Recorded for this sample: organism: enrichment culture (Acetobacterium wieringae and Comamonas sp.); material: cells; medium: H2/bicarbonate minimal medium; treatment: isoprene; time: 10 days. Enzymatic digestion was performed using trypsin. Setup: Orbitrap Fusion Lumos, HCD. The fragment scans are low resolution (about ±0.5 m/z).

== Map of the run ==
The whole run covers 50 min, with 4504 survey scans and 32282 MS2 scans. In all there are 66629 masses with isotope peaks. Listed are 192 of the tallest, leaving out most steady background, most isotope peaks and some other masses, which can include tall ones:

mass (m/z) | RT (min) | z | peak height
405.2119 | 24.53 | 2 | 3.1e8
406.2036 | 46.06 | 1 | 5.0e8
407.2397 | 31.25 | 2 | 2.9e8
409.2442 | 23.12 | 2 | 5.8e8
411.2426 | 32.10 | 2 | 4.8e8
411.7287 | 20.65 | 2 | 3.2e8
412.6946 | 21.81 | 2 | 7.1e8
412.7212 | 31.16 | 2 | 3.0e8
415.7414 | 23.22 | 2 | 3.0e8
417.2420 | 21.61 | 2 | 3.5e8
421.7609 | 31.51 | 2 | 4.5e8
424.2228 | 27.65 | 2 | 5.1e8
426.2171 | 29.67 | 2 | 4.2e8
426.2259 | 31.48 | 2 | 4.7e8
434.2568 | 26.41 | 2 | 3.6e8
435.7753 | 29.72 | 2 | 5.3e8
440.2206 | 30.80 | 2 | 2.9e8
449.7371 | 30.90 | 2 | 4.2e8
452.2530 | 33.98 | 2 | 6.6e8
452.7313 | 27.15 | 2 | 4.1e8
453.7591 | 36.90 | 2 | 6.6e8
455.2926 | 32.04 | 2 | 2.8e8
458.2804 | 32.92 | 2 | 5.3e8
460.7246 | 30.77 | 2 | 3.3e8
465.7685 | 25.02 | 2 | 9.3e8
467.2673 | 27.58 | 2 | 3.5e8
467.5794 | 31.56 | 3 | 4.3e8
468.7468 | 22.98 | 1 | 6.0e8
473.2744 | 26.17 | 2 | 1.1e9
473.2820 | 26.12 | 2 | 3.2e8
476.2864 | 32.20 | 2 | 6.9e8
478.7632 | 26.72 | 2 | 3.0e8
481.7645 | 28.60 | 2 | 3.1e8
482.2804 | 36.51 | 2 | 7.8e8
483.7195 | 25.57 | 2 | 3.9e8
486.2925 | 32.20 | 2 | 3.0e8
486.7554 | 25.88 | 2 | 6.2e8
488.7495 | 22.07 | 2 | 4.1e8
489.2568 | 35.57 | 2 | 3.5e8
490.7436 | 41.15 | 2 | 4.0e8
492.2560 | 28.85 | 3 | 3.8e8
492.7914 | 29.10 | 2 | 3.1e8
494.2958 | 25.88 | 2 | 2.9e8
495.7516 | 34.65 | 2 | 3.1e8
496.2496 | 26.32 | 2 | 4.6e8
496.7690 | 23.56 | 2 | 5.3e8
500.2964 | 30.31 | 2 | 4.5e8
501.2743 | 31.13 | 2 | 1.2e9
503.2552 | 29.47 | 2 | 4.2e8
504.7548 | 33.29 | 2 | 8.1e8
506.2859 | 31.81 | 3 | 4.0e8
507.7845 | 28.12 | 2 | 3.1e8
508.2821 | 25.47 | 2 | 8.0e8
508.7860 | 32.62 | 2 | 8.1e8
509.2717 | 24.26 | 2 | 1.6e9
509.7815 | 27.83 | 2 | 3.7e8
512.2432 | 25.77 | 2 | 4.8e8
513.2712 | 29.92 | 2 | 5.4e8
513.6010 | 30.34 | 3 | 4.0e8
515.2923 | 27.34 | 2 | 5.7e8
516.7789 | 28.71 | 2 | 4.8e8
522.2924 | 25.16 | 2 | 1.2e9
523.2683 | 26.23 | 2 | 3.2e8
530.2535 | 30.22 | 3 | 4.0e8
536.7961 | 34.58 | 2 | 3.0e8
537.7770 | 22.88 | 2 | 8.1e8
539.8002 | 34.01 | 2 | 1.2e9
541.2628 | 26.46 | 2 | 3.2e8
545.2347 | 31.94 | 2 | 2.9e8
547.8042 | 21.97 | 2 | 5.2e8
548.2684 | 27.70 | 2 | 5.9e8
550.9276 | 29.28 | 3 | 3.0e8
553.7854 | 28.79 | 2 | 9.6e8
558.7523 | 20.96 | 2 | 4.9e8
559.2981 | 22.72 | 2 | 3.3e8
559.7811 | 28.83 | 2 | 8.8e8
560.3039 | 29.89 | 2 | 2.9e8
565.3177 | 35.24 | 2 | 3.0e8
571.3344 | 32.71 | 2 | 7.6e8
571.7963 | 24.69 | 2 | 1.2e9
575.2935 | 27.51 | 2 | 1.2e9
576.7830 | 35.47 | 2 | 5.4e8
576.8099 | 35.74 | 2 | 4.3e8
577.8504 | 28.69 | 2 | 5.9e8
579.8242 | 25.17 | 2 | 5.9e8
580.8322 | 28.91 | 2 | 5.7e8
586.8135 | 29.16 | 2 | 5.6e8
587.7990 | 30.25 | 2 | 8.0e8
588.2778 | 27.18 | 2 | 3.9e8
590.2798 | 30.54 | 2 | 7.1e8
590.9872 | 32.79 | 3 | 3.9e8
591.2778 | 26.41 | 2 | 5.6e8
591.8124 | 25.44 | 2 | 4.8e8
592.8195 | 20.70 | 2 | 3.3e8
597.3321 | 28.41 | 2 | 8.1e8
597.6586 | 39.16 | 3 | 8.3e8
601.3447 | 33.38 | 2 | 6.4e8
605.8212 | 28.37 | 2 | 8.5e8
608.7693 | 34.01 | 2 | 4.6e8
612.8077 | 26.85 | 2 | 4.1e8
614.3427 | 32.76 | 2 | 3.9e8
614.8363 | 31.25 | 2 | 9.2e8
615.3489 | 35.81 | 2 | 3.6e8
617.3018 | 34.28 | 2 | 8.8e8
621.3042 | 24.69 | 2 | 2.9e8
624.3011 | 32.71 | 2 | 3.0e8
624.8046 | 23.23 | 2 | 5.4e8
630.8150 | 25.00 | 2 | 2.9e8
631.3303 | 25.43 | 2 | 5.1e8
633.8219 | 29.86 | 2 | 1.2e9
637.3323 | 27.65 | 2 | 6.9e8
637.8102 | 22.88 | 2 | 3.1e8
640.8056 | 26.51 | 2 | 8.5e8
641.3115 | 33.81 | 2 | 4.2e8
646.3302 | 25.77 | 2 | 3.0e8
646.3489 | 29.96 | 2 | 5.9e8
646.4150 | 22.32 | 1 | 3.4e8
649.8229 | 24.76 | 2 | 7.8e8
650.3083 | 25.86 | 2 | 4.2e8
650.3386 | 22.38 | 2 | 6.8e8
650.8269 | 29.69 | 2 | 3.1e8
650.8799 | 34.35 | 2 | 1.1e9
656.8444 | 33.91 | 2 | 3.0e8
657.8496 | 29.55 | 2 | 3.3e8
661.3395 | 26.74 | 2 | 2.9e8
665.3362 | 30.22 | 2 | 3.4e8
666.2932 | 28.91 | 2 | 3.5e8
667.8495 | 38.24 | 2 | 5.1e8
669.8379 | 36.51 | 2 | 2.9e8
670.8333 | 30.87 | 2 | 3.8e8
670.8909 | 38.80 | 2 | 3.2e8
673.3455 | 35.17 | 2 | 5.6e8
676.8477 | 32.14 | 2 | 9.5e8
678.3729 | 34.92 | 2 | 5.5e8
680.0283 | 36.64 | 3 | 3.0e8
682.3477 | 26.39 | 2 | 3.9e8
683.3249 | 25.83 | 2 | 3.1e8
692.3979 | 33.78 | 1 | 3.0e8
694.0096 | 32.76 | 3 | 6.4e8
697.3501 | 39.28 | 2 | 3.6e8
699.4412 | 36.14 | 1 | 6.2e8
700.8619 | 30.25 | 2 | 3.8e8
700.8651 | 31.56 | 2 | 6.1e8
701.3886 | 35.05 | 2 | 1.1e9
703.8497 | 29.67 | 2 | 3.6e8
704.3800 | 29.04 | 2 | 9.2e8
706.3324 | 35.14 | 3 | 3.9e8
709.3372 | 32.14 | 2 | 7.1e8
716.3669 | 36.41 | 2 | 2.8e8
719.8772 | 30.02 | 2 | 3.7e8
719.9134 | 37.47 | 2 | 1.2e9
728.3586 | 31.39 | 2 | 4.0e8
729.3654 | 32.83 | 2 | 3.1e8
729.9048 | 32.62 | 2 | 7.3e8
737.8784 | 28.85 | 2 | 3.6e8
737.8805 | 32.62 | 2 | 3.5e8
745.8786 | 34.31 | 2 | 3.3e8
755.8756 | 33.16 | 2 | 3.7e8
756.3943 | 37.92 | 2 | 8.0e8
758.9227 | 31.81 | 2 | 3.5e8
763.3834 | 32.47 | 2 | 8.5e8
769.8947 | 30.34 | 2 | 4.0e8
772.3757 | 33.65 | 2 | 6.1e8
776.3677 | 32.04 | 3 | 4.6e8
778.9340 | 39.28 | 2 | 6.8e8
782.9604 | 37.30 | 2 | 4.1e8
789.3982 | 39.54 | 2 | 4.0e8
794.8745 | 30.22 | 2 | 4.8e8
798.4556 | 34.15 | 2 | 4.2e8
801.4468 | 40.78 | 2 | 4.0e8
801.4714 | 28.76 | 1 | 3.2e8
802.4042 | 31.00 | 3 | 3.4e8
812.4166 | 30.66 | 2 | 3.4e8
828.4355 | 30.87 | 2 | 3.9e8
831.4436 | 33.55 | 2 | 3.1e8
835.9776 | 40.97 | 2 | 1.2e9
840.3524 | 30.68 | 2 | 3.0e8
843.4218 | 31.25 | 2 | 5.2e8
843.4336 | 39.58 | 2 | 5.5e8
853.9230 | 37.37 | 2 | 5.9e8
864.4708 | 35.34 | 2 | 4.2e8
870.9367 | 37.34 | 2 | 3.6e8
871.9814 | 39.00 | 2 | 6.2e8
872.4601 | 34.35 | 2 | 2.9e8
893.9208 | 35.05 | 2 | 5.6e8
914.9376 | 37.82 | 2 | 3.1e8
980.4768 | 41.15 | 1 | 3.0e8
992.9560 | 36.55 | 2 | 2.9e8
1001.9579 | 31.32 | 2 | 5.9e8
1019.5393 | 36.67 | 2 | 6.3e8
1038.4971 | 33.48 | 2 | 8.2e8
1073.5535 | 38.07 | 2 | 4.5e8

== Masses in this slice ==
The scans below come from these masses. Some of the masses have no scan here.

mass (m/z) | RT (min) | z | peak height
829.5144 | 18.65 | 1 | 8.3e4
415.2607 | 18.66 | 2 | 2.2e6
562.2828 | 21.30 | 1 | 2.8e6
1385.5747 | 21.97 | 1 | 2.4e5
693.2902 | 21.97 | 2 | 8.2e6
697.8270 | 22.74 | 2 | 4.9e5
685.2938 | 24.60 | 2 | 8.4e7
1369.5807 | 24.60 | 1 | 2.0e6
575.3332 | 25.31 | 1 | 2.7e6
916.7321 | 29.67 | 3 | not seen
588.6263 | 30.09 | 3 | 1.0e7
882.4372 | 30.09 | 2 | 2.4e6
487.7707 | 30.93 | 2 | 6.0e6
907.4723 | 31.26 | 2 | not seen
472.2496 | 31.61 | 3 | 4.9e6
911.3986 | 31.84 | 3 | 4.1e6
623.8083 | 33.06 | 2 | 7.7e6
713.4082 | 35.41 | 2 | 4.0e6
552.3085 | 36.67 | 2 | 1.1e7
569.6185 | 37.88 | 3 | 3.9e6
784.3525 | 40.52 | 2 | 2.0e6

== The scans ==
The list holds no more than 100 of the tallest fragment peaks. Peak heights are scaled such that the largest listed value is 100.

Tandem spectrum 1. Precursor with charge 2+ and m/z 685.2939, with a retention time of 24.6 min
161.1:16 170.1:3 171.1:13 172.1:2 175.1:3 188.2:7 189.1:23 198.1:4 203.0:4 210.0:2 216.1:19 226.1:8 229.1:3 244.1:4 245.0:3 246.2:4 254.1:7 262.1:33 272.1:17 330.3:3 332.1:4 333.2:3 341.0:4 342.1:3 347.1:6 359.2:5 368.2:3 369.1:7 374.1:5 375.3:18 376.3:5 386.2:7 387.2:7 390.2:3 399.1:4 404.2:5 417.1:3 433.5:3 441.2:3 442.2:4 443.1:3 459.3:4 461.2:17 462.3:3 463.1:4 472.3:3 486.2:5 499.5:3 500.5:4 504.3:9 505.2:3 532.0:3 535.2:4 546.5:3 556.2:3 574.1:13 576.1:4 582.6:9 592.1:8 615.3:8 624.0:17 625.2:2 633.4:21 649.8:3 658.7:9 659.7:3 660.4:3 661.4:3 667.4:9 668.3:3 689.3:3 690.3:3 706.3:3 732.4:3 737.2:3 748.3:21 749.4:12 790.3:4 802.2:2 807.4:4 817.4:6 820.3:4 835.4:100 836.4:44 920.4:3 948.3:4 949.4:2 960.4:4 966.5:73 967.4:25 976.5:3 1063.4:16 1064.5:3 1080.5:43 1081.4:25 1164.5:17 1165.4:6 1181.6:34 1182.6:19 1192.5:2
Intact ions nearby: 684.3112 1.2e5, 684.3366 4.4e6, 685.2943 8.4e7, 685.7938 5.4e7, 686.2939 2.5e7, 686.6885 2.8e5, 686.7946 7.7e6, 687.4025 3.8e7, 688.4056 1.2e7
Labelled peaks: y3 +IDK (375.3), y4 +E (504.3), y5 +E (633.4), y6 +D (748.3), y7 +S (835.4), y8 +M (966.5), y9 +N (1080.5), y10 +T (1181.6), b2 +ST (189.1), b4 +TN (404.2), b5 +M (535.2), y5-H2O (615.3), y7-H2O (817.4), y8-H2O (948.3), y9-NH3 (1063.4), y10-NH3 (1164.5), b2-H2O (171.1), b3-H2O (272.1), b4-H2O (386.2), b4-NH3 (387.2), a2 (161.1), y2 or a3 (262.1), y4 iso1 (505.2), y6 iso1 (749.4), y7 iso1 (836.4), y8 iso1 (967.4), y9-NH3 iso1 (1064.5), y9 iso1 (1081.4), y10-NH3 iso1 (1165.4), y10 iso1 (1182.6)
Proposed sequence: STTNMSDEEIDK, 0.99

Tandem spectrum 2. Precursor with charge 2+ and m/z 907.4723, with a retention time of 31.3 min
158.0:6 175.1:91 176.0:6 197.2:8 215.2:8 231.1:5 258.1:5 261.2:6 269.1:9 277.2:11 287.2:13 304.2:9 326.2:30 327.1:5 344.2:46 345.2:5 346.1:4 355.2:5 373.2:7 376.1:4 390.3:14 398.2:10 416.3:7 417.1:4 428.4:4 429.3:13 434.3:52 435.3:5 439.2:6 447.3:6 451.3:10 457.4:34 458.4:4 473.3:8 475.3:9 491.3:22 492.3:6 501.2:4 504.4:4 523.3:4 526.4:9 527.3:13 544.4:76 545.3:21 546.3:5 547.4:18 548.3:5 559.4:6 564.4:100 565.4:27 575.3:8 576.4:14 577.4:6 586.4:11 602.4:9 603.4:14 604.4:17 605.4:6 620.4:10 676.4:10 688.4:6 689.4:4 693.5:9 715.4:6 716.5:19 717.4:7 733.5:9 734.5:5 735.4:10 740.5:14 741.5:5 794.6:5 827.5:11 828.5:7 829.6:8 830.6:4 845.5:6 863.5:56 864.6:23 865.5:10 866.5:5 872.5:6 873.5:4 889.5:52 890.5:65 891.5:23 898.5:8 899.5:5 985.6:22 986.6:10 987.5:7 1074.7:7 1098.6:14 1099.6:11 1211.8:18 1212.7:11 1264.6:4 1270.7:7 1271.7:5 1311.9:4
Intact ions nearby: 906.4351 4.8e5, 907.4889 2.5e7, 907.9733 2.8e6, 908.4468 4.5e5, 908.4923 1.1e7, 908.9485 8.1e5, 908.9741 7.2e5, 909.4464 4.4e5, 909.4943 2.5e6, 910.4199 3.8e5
Labelled peaks: y3 +NEK (390.3), y4 +G (447.3), y5 +P (544.4), y7 +PV (740.5), y8 +S (827.5), y10 +SA (985.6), y11 +I (1098.6), y12 +I (1211.8), b4 (504.4), b5 +V (603.4), b6 +I (716.5), b7 +I (829.6), b10 +SAS (1074.7), b12 +PV (1270.7), y4-H2O (429.3), y5-H2O (526.4), y5-NH3 (527.3), b3-H2O (355.2), a5 (575.3), a6 (688.4), b5-NH3 or b11 2+ (586.4), y5 iso1 (545.3), b6 iso1 (717.4), y7 iso1 (741.5), y8 iso1 (828.5), b7 iso1 (830.6), y10 iso1 (986.6), y11 iso1 (1099.6), y12 iso1 (1212.7), b12 iso1 (1271.7)
Proposed sequence: KEDMVIISASPVPGNEK, 0.99

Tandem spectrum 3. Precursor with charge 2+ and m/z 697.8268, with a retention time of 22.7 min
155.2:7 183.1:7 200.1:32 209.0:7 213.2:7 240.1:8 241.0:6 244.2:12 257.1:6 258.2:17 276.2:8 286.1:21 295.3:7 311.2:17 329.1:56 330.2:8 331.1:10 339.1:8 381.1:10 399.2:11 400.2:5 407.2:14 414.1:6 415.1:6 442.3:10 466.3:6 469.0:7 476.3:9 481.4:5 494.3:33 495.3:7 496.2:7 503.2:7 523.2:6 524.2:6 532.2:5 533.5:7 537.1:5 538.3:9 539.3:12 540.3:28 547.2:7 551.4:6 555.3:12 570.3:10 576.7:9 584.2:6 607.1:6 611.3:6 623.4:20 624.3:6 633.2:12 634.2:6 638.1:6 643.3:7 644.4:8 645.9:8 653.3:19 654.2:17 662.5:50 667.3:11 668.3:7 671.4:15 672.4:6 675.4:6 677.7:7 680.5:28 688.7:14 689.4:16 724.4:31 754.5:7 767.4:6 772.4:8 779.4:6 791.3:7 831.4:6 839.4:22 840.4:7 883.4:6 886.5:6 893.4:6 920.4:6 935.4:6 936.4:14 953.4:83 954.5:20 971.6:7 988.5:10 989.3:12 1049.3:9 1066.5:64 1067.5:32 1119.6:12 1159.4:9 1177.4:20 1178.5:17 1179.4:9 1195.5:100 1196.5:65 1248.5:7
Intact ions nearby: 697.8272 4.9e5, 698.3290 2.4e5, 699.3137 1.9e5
Labelled peaks: y2 +EK (276.2), y3 +M (407.2), y4 +S (494.3), y5 +E (623.4), y6 +T (724.4), y7 +D (839.4), y8 +N (953.4), y9 +L (1066.5), y10 +E (1195.5), y11 2+ +K (662.5), b2 +AK (200.1), b3 +E (329.1), b4 +L (442.3), b6 +ND (671.4), b7 +T (772.4), b9 +ES (988.5), b10 +M (1119.6), b11 +E (1248.5), y2-H2O (258.2), y4-H2O (476.3), y8-H2O (935.4), y8-NH3 (936.4), b2-NH3 (183.1), b3-H2O (311.2), b5-H2O (538.3), b5-NH3 (539.3), b7-H2O (754.5), b9-NH3 (971.6), b6-H2O or y11-H2O 2+ (653.3), y4 iso1 (495.3), y5 iso1 (624.3), b6 iso1 (672.4), y7 iso1 (840.4), y8 iso1 (954.5), y9 iso1 (1067.5), y10 iso1 (1196.5)
Proposed sequence: AKELNDTESMEK, 0.99

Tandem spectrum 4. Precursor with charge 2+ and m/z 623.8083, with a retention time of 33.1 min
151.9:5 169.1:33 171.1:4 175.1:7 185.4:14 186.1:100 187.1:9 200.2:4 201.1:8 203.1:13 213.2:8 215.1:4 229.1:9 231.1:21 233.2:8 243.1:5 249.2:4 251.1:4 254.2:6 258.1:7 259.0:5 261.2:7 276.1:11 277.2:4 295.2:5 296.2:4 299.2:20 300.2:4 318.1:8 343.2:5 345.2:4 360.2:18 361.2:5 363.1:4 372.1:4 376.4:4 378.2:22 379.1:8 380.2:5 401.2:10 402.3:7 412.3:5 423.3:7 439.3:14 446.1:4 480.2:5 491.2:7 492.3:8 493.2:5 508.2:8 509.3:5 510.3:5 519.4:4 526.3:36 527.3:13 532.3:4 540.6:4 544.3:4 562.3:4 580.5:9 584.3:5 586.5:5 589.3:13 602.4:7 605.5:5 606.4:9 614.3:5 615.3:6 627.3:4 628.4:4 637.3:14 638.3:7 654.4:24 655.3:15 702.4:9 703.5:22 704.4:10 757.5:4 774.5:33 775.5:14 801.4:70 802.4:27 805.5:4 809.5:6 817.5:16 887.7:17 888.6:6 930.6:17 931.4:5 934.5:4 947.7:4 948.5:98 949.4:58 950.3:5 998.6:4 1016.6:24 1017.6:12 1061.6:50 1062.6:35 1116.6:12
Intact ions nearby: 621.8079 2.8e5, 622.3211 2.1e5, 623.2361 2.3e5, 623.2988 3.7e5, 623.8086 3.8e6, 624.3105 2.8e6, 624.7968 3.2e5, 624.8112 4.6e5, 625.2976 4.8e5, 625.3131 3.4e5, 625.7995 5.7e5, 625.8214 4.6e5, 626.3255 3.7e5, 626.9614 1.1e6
Labelled peaks: y2 +EK (276.1), y3 +Y (439.3), y4 +S (526.3), y5 +Q (654.4), y6 +F (801.4), y6 2+ (401.2), y7 +F (948.5), y8 +I (1061.6), b2 +GQ (186.1), b3 +I (299.2), y4-H2O (508.2), y5-NH3 (637.3), y7-H2O (930.6), b2-NH3 (169.1), b6-H2O (703.5), y4 iso1 (527.3), y5-NH3 iso1 (638.3), y6 iso1 (802.4), y7 iso1 (949.4), y8 iso1 (1062.6)
Proposed sequence: GQIFFQSYEK, 0.99

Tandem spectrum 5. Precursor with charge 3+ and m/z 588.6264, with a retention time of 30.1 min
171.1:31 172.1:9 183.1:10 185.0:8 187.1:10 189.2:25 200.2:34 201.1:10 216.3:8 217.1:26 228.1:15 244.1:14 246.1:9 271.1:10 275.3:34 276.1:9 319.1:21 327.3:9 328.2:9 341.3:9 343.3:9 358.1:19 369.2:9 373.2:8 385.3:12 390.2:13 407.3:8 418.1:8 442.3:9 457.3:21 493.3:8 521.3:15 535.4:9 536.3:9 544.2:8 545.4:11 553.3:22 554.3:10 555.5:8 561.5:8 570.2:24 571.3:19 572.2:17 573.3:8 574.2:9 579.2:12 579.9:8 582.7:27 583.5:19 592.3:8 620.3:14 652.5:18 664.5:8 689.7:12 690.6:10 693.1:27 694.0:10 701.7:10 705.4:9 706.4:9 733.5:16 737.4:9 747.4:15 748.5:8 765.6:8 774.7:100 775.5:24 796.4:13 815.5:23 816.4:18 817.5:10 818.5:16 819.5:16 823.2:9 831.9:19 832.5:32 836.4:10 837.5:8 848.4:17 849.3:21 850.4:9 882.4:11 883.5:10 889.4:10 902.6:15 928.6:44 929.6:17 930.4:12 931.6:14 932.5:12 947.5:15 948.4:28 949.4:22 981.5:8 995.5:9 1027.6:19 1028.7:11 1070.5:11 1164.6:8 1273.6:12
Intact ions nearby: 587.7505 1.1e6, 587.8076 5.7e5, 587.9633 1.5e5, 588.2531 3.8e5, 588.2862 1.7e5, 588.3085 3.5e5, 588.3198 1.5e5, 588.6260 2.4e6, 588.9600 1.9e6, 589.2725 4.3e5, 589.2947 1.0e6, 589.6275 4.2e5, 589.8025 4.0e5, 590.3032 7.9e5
Labelled peaks: y2 +KK (275.3), y3 +D (390.2), y4 +Y (553.3), y5 +V (652.5), y6 +Y (815.5), y7 +I (928.6), y8 +V (1027.6), y9 +H (1164.6), y10 2+ +Y (664.5), y11 2+ +G (693.1), y12 2+ +Y (774.7), y13 2+ +D (831.9), b2 +TD (217.1), b6 (737.4), b6 2+ (369.2), b7 +V (836.4), y4 iso1 (554.3), y7 iso1 (929.6), y8 iso1 (1028.7)
Proposed sequence: TDYGYHVIYVYDKK, 0.99

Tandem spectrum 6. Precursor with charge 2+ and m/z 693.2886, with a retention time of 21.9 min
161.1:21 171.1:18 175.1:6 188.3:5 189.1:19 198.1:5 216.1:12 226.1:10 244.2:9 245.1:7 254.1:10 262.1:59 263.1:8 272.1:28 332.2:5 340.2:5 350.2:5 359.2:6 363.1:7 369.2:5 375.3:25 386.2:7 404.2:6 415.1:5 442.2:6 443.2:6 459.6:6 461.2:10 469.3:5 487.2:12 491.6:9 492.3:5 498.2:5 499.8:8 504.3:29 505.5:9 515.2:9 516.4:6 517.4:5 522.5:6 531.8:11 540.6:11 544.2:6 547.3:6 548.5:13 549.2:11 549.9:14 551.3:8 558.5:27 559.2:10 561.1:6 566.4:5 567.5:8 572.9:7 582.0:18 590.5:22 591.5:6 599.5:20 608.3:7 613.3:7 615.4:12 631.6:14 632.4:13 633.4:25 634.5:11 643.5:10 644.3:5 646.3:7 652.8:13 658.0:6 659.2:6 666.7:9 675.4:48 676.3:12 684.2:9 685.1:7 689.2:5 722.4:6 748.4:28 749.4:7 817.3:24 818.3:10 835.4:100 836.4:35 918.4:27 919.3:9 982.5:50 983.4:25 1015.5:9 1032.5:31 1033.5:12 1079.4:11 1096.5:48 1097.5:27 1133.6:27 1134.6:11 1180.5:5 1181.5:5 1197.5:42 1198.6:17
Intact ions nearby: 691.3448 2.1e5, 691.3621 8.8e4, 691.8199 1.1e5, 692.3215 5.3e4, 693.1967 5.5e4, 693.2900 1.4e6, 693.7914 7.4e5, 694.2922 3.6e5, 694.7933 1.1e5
Relative to scan 1, the neutral mass is about 15.99 Da heavier. Recurring here: that scan's b2, b4, y3, y4, y5, y6 and y7. Shifted by that mass: that scan's b5 to 551.3, y8 to 982.5, y9 to 1096.5, y10 to 1197.5.
Labelled peaks: y3 +IDK (375.3), y4 +E (504.3), y5 +E (633.4), y6 +D (748.4), y7 +S (835.4), y8 +M(ox) (982.5), y9 +N (1096.5), y10 +T (1197.5), y10 2+ (599.5), b2 +ST (189.1), b4 +TN (404.2), b5 +M(ox) (551.3), y2-H2O (244.2), y5-H2O (615.4), y10-NH3 (1180.5), b2-H2O (171.1), b3-H2O (272.1), b4-H2O (386.2), a2 (161.1), y2 or a3 (262.1), y4 iso1 (505.5), y5 iso1 (634.5), y6 iso1 (749.4), y7 iso1 (836.4), y8 iso1 (983.4), y9 iso1 (1097.5), y10 iso1 (1198.6)
Proposed sequence: STTNM(ox)SDEEIDK, 0.99

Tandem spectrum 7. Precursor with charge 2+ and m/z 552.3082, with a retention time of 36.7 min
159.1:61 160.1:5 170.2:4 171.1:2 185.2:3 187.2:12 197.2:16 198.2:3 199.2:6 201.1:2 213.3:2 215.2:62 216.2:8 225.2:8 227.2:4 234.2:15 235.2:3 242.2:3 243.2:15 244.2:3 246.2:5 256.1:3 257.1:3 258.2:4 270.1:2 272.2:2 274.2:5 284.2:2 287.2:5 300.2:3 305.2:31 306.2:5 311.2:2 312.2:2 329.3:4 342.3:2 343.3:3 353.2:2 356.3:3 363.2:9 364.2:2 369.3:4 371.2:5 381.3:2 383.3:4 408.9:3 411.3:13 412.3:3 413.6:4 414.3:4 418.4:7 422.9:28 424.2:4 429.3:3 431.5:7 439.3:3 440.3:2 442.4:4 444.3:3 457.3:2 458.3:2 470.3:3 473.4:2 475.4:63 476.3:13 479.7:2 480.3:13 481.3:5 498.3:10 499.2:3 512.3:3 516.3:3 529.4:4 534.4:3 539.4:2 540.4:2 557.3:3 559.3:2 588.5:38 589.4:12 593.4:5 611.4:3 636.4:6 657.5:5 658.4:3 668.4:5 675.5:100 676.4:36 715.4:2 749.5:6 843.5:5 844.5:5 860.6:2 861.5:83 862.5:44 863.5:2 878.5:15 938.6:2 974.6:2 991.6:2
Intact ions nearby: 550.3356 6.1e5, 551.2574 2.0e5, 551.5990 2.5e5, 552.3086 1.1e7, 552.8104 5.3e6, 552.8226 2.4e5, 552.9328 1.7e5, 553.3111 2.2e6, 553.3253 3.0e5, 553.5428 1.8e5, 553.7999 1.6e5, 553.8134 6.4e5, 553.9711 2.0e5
Labelled peaks: y2 +SK (234.2), y3 +A (305.2), y4 +I (418.4), y5 +G (475.4), y6 +L (588.5), y7 +S (675.5), y8 +W (861.5), y9 +L (974.6), b2 +EL (243.2), b3 +W (429.3), b4 +S (516.3), y3-H2O (287.2), y5-H2O (457.3), y5-NH3 (458.3), y7-H2O (657.5), y8-H2O (843.5), b2-H2O (225.2), b3-H2O (411.3), b4-H2O (498.3), b5-H2O (611.4), b6-H2O (668.4), a2 (215.2), imm(W) (159.1), y5 iso1 (476.3), b4-H2O iso1 (499.2), y6 iso1 (589.4), y7 iso1 (676.4), y8 iso1 (862.5)
Proposed sequence: ELWSLGIASK, 0.99

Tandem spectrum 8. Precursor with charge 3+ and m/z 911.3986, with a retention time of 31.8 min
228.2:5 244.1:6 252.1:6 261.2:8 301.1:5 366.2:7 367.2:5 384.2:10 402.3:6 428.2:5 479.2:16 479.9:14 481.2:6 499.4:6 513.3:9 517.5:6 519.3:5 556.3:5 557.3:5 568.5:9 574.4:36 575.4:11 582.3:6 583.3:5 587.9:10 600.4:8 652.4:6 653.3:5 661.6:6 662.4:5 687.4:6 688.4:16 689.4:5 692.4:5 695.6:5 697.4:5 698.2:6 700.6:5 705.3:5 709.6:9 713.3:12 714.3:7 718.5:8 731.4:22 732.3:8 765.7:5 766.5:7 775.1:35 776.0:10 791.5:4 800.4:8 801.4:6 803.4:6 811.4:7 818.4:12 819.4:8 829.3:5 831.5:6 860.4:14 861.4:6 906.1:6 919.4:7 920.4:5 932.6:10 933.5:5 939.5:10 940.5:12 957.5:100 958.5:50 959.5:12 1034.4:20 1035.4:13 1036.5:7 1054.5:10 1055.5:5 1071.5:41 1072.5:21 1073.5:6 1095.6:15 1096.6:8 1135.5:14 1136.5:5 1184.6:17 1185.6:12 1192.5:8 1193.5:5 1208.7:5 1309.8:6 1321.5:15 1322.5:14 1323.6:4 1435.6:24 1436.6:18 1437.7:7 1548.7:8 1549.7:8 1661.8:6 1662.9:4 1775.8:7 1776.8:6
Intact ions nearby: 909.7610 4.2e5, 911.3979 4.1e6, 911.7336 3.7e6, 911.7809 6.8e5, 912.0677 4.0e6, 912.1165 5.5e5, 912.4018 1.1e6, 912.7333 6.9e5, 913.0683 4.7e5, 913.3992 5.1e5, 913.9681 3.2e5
Labelled peaks: y2 +NK (261.2), y5 +PSE (574.4), y6 +N (688.4), y7 +D (803.4), y7 2+ (402.3), y8 +G (860.4), y9 +P (957.5), y9 2+ (479.2), y10 +N (1071.5), y11 +L (1184.6), b2 +HN (252.1), b3 +N (366.2), b4 +F (513.3), b5 +S (600.4), b6 +M (731.4), b7 +S (818.4), b8 +T (919.4), b9 +D (1034.4), b10 +T (1135.5), b10 2+ (568.5), b11 +G (1192.5), b12 +E (1321.5), b13 +N (1435.6), b13 2+ (718.5), b14 +L (1548.7), b14 2+ (775.1), b15 +L (1661.8), b15 2+ (831.5), b16 +N (1775.8), y5-H2O (556.3), y5-NH3 (557.3), y9-H2O (939.5), y9-NH3 (940.5), y10-NH3 (1054.5), y13-H2O 2+ (697.4), b5-H2O (582.3), b6-H2O (713.3), b7-H2O (800.4), y5 iso1 (575.4), y6 iso1 (689.4), b6 iso1 (732.3), b7 iso1 (819.4), y8 iso1 (861.4), b8 iso1 (920.4), y9 iso1 (958.5), b9 iso1 (1035.4), y10-NH3 iso1 (1055.5), y10 iso1 (1072.5), b10 iso1 (1136.5), y11 iso1 (1185.6), b11 iso1 (1193.5), b12 iso1 (1322.5), b13 iso1 (1436.6), b14 iso1 (1549.7), b15 iso1 (1662.9), b16 iso1 (1776.8)
Proposed sequence: HNNFSMSTDTGENLLNPGDNPSENK, 0.99

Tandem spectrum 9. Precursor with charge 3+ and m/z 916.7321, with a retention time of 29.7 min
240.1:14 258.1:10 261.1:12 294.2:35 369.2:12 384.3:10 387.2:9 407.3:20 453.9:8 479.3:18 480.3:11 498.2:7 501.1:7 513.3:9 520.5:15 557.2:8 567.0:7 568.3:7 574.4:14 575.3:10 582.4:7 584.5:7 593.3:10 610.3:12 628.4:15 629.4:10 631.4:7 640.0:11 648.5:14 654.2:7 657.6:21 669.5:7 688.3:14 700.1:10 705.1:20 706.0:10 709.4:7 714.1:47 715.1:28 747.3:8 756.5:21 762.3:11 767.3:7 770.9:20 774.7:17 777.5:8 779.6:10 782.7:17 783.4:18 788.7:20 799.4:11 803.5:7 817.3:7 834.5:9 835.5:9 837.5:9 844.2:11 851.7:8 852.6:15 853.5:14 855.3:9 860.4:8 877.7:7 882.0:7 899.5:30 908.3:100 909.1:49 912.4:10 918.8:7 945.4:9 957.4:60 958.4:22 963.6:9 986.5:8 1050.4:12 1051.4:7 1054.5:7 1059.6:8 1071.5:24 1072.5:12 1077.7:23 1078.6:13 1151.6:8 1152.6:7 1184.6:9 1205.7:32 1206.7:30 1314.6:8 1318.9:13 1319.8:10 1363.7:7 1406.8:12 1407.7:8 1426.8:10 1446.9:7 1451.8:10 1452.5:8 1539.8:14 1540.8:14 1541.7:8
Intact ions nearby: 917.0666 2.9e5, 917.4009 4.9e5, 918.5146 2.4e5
Against scan 8, this peptide measures about 16.00 Da heavier. Recurring here: scan 8's y5, y6, y7, y8, y9, y9 2+, y10 and y11. Moved by the same mass, divided by the ion's charge: that scan's b6 to 747.3, b7 to 834.5, b9 to 1050.4, b10 to 1151.6, b14 2+ to 782.7.
Labelled peaks: y2 +NK (261.1), y5 +PSE (574.4), y6 +N (688.3), y7 +D (803.5), y8 +G (860.4), y9 +P (957.4), y9 2+ (479.3), y10 +N (1071.5), y11 +L (1184.6), y14 +ENL (1540.8), y14 2+ (770.9), y15 2+ +G (799.4), b4 (513.3), b6 +SM(ox) (747.3), b7 +S (834.5), b9 +TD (1050.4), b10 +T (1151.6), b12 2+ +GE (669.5), b14 2+ +NL (782.7), b17 2+ +LNP (945.4), y5-NH3 (557.2), y10-NH3 (1054.5), b5-H2O (582.4), b7-NH3 (817.3), y9 iso1 (958.4), b9 iso1 (1051.4), y10 iso1 (1072.5), b10 iso1 (1152.6), y14 iso1 (1541.7)
Proposed sequence: HNNFSM(ox)STDTGENLLNPGDNPSENK, 0.99

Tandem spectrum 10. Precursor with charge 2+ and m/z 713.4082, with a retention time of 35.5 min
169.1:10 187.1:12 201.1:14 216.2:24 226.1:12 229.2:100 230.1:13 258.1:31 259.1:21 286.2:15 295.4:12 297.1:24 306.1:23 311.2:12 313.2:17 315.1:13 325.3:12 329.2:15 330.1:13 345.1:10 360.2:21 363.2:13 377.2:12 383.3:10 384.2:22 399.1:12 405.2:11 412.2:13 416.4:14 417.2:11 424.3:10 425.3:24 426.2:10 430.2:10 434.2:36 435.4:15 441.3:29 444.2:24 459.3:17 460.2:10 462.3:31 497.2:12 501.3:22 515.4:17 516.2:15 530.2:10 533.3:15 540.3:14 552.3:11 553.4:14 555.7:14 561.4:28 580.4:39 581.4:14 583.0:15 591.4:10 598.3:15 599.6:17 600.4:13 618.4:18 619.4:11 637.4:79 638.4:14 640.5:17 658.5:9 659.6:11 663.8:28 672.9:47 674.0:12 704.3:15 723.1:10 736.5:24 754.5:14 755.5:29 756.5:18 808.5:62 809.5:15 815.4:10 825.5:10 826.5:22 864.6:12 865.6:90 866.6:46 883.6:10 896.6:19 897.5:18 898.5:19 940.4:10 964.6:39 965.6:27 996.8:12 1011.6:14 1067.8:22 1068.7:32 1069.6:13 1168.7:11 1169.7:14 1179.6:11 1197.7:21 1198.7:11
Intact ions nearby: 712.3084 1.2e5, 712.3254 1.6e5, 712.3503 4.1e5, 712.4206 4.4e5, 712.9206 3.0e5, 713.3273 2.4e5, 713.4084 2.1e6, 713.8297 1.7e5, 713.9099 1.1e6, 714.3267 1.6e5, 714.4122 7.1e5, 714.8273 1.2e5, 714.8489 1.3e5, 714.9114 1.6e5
Labelled peaks: y2 +PL (229.2), y4 +PV (425.3), y5 +K (553.4), y6 +S (640.5), y8 +PA (808.5), y9 +G (865.6), y10 +V (964.6), y12 +GF (1168.7), b3 +GVT (258.1), b4 +G (315.1), b5 +F (462.3), b6 +V (561.4), b7 +G (618.4), b13 (1197.7), b4-H2O (297.1), b5-H2O (444.2), a5 (434.2), a6 (533.3), y8 iso1 (809.5), y9 iso1 (866.6), y10 iso1 (965.6), b13 iso1 (1198.7)
Proposed sequence: GVTGFVGPASKPVPL, 0.99

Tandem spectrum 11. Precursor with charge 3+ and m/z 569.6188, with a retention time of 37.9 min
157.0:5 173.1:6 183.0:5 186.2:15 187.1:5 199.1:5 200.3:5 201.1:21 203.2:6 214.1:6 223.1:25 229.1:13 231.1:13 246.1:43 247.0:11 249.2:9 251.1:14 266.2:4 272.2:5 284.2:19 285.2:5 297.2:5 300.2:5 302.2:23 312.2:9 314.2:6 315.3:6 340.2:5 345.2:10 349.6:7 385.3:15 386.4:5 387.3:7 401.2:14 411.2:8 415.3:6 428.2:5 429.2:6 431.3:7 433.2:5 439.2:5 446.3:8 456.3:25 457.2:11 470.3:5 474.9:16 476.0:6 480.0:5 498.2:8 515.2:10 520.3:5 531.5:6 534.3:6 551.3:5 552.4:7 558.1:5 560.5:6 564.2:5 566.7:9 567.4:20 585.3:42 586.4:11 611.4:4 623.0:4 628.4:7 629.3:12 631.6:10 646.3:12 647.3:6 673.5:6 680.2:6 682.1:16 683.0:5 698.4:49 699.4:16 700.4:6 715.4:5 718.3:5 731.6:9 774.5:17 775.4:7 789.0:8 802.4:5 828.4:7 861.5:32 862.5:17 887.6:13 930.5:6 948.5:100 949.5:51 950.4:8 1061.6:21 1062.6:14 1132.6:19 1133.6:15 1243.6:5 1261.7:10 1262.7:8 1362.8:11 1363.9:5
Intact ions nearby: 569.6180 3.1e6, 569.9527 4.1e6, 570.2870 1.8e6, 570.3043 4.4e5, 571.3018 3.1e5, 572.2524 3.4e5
Labelled peaks: y2 +HK (284.2), y3 +T (385.3), y4 +A (456.3), y5 +E (585.3), y6 +I (698.4), y7 +Y (861.5), y7 2+ (431.3), y8 +S (948.5), y8 2+ (474.9), y9 +I (1061.6), y9 2+ (531.5), y10 +A (1132.6), y10 2+ (566.7), y11 +E (1261.7), y11 2+ (631.6), y12 +T (1362.8), y12 2+ (682.1), y13 2+ +V (731.6), b2 +MN (246.1), b3 +V (345.2), b4 +T (446.3), b6 +EA (646.3), y2-H2O (266.2), y8-H2O (930.5), b2-NH3 (229.1), b4-H2O (428.2), b4-NH3 (429.2), b6-H2O (628.4), b6-NH3 (629.3), b8-H2O (828.4), y3 iso1 (386.4), y4 iso1 (457.2), y5 iso1 (586.4), b6 iso1 (647.3), y6 iso1 (699.4), y7 iso1 (862.5), y8 iso1 (949.5), y9 iso1 (1062.6), y10 iso1 (1133.6), y11 iso1 (1262.7), y12 iso1 (1363.9)
Proposed sequence: MNVTEAISYIEATHK, 0.99

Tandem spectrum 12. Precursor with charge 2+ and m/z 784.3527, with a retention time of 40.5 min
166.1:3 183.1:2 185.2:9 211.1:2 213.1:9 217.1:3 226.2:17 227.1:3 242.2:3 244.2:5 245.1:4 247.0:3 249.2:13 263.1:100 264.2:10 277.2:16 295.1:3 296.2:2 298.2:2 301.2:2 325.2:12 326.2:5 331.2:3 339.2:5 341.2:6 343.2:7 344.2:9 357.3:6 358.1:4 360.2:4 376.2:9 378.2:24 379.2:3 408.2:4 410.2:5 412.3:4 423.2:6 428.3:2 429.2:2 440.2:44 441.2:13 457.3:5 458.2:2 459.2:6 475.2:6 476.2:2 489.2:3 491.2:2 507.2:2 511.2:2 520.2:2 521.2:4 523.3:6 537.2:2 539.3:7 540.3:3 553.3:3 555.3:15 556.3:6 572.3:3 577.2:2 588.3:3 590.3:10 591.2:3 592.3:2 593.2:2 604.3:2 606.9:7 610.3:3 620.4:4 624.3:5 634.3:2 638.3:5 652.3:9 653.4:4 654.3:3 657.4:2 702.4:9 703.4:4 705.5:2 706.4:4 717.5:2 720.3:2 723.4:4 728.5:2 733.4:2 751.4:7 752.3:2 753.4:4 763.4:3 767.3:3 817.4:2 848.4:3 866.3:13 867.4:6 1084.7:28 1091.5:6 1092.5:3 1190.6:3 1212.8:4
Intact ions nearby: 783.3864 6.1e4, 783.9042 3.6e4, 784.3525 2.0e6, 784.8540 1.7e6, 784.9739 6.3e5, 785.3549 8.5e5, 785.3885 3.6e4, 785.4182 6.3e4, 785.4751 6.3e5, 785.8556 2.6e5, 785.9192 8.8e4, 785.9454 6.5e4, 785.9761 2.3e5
Labelled peaks: y1 +F (166.1), y2 +P (263.1), y3 +D (378.2), y6 +PQV (702.4), y7 +D (817.4), b2 +LY (277.2), b3 +M (408.2), b4 +D (523.3), b5 +E (652.3), b6 +V (751.4), b7 +D (866.3), b9 +PQ (1091.5), b10 +V (1190.6), y3-H2O (360.2), y5-NH3 (588.3), b5-H2O (634.3), b6-H2O (733.4), b7-H2O (848.4), a2 (249.2), a5 (624.3), y3 iso1 (379.2), b5 iso1 (653.4), y6 iso1 (703.4), b6 iso1 (752.3), b7 iso1 (867.4), b9 iso1 (1092.5)
Proposed sequence: LYMDEVDPQVDPF, 0.99

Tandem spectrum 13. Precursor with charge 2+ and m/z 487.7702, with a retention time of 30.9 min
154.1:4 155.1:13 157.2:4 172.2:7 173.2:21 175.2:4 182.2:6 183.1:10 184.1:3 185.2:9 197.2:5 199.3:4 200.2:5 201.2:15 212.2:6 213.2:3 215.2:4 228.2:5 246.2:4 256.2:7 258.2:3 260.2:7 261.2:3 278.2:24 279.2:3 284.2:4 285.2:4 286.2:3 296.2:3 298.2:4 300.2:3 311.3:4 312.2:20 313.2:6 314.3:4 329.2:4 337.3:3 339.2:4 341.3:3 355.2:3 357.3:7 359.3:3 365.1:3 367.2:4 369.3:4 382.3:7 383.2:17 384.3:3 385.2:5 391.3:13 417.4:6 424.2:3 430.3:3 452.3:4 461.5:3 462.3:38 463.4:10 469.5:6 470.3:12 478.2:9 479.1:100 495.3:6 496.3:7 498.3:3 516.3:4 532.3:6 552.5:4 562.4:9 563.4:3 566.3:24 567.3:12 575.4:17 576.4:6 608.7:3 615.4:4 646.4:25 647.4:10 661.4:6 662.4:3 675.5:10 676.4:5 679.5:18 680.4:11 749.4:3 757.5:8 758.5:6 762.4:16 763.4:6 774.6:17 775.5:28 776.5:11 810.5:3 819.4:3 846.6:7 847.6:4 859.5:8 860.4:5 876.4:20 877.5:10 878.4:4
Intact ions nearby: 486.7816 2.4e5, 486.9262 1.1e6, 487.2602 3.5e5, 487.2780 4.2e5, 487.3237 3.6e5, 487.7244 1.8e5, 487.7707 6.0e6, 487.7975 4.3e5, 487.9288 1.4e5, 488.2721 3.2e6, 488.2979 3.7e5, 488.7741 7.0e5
Labelled peaks: y2 +MK (278.2), y3 +L (391.3), y4 +A (462.3), y5 +I (575.4), y6 +A (646.4), y7 +E (775.5), y8 +A (846.6), b2 +QA (200.2), b3 +E (329.2), y2-H2O (260.2), y7-H2O (757.5), b2-H2O (182.2), b2-NH3 (183.1), b3-NH3 (312.2), b4-H2O (382.3), b4-NH3 (383.2), b5-H2O (495.3), b5-NH3 (496.3), b6-H2O (566.3), b7-H2O (679.5), b8-H2O (810.5), a2 (172.2), precursor-H2O 2+ (479.1), b4-NH3 iso1 (384.3), y4 iso1 (463.4), y5 iso1 (576.4), y6 iso1 (647.4), y7 iso1 (776.5), y8 iso1 (847.6)
Proposed sequence: QAEAIALMK, 0.99

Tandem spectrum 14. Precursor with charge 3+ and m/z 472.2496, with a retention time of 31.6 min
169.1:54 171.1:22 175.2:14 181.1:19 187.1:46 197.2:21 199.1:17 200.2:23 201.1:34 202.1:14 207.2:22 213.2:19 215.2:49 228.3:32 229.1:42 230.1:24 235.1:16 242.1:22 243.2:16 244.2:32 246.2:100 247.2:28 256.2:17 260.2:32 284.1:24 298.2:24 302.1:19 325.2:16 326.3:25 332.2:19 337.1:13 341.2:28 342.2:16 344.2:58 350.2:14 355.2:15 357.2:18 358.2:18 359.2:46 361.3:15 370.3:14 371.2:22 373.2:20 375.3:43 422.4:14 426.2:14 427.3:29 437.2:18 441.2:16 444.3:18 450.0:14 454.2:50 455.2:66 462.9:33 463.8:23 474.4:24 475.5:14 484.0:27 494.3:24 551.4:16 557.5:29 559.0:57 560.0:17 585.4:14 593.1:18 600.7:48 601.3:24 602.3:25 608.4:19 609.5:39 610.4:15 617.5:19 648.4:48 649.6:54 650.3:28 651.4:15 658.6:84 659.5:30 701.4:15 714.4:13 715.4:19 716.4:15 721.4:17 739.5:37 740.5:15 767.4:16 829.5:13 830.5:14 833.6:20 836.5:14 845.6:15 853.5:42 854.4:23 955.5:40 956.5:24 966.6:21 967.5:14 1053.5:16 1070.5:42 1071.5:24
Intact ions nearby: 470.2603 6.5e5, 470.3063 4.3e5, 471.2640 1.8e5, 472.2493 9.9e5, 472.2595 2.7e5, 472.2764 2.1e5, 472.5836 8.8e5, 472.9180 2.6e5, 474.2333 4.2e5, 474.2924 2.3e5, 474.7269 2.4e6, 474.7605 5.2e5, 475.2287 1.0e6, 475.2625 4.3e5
Labelled peaks: y2 +VK (246.2), y3 +D (361.3), y4 +L (474.4), y5 +Q (602.3), y6 +H (739.5), y6 2+ (370.3), y7 +N (853.5), y7 2+ (427.3), y8 +L (966.6), y8 2+ (484.0), y9 2+ +F (557.5), y10 2+ +S (600.7), y11 2+ +D (658.6), b2 +VD (215.2), b3 +S (302.1), y2-H2O (228.3), b2-H2O (197.2), a2 (187.1), b10 2+ or y5-NH3 (585.4), y6 iso1 (740.5), y7 iso1 (854.4), y8 iso1 (967.5)
Proposed sequence: VDSFLNHQLDVK, 0.99

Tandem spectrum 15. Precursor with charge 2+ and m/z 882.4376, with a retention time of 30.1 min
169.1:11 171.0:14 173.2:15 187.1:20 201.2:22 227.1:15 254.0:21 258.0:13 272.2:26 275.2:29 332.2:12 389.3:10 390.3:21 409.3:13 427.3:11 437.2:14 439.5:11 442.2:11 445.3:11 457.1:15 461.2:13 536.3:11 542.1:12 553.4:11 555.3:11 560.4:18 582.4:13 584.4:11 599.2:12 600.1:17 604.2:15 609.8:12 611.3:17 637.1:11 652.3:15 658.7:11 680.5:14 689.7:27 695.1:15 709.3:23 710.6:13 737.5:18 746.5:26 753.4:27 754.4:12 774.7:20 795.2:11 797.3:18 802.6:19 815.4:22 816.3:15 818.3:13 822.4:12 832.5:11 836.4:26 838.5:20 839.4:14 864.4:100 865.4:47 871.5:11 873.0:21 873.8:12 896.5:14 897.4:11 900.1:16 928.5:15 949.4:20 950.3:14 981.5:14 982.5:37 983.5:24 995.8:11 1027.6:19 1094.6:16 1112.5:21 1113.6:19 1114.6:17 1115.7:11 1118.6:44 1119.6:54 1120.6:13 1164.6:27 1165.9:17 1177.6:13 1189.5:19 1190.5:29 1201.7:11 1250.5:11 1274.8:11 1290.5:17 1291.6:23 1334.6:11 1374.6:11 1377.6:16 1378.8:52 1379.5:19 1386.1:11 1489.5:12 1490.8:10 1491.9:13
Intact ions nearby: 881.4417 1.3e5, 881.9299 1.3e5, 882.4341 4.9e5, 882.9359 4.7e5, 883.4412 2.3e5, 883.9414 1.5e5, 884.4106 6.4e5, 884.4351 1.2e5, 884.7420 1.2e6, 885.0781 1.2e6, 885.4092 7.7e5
The same neutral mass as scan 5, in a different charge state and at about the same time. The peaks in common include that scan's y2, y3, y4, y5, y6, y7, y8 and y9.
Labelled peaks: y2 +KK (275.2), y3 +D (390.3), y4 +Y (553.4), y5 +V (652.3), y6 +Y (815.4), y7 +I (928.5), y8 +V (1027.6), y9 +H (1164.6), b4 (437.2), b5 +Y (600.1), b7 +HV (836.4), b8 +I (949.4), b9 +Y (1112.5), b11 +VY (1374.6), y4-NH3 (536.3), b7-H2O (818.3), a6 (709.3), y6 iso1 (816.3), b8 iso1 (950.3), b9 iso1 (1113.6)
Proposed sequence: TDYGYHVIYVYDKK, 0.99

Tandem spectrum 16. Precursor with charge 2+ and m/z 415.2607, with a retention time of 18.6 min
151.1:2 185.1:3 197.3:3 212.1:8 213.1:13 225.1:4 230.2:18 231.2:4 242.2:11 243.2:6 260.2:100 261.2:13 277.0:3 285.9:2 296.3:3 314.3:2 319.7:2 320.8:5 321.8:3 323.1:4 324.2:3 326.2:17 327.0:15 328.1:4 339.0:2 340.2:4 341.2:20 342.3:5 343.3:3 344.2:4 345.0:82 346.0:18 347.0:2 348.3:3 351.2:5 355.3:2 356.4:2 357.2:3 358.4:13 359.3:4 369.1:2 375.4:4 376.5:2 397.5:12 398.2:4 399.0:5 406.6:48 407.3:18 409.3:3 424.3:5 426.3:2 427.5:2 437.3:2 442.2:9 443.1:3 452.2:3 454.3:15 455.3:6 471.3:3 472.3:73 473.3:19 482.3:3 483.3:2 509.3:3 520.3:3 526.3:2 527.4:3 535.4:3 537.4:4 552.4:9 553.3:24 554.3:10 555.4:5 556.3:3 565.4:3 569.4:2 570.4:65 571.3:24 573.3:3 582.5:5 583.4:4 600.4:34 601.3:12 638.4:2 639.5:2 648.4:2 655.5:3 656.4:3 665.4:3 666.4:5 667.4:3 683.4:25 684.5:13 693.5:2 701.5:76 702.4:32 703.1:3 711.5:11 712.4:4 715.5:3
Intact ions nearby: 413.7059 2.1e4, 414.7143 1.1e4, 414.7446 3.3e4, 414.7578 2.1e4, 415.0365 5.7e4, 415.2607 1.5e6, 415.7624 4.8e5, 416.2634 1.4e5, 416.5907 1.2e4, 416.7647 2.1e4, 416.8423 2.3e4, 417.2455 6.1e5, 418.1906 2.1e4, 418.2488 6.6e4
Labelled peaks: y2 +LK (260.2), y4 +PD (472.3), y5 +K (600.4), y6 +T (701.5), b2 +KT (230.2), b3 +K (358.4), b5 +PD (570.4), b6 +L (683.4), y2-H2O (242.2), y3-H2O (357.2), y4-H2O (454.3), b2-H2O (212.1), b2-NH3 (213.1), b3-NH3 (341.2), b4-H2O (437.3), b5-H2O (552.4), b5-NH3 (553.3), b6-H2O (665.4), b6-NH3 (666.4), precursor-H2O 2+ (406.6), b3 iso1 (359.3), y4 iso1 (473.3), b5-NH3 iso1 (554.3), b5 iso1 (571.3), y5 iso1 (601.3), b6-NH3 iso1 (667.4), y6 iso1 (702.4)
Proposed sequence: KTKPDLK, 0.99

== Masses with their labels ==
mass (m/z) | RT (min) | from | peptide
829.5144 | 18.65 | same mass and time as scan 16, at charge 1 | KTKPDLK
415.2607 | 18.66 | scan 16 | KTKPDLK
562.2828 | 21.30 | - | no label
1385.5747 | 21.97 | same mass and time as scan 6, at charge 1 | STTNM(ox)SDEEIDK
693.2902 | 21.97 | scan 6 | STTNM(ox)SDEEIDK
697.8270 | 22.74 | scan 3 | AKELNDTESMEK
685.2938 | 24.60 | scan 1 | STTNMSDEEIDK
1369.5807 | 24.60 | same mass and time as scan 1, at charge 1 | STTNMSDEEIDK
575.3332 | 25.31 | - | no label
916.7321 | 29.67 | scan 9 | HNNFSM(ox)STDTGENLLNPGDNPSENK
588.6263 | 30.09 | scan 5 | TDYGYHVIYVYDKK
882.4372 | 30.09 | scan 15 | TDYGYHVIYVYDKK
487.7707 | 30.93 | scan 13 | QAEAIALMK
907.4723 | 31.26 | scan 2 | KEDMVIISASPVPGNEK
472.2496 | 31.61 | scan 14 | VDSFLNHQLDVK
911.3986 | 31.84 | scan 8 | HNNFSMSTDTGENLLNPGDNPSENK
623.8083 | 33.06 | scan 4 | GQIFFQSYEK
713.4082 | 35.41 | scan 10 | GVTGFVGPASKPVPL
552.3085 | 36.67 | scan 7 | ELWSLGIASK
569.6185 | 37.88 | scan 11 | MNVTEAISYIEATHK
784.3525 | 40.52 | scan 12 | LYMDEVDPQVDPF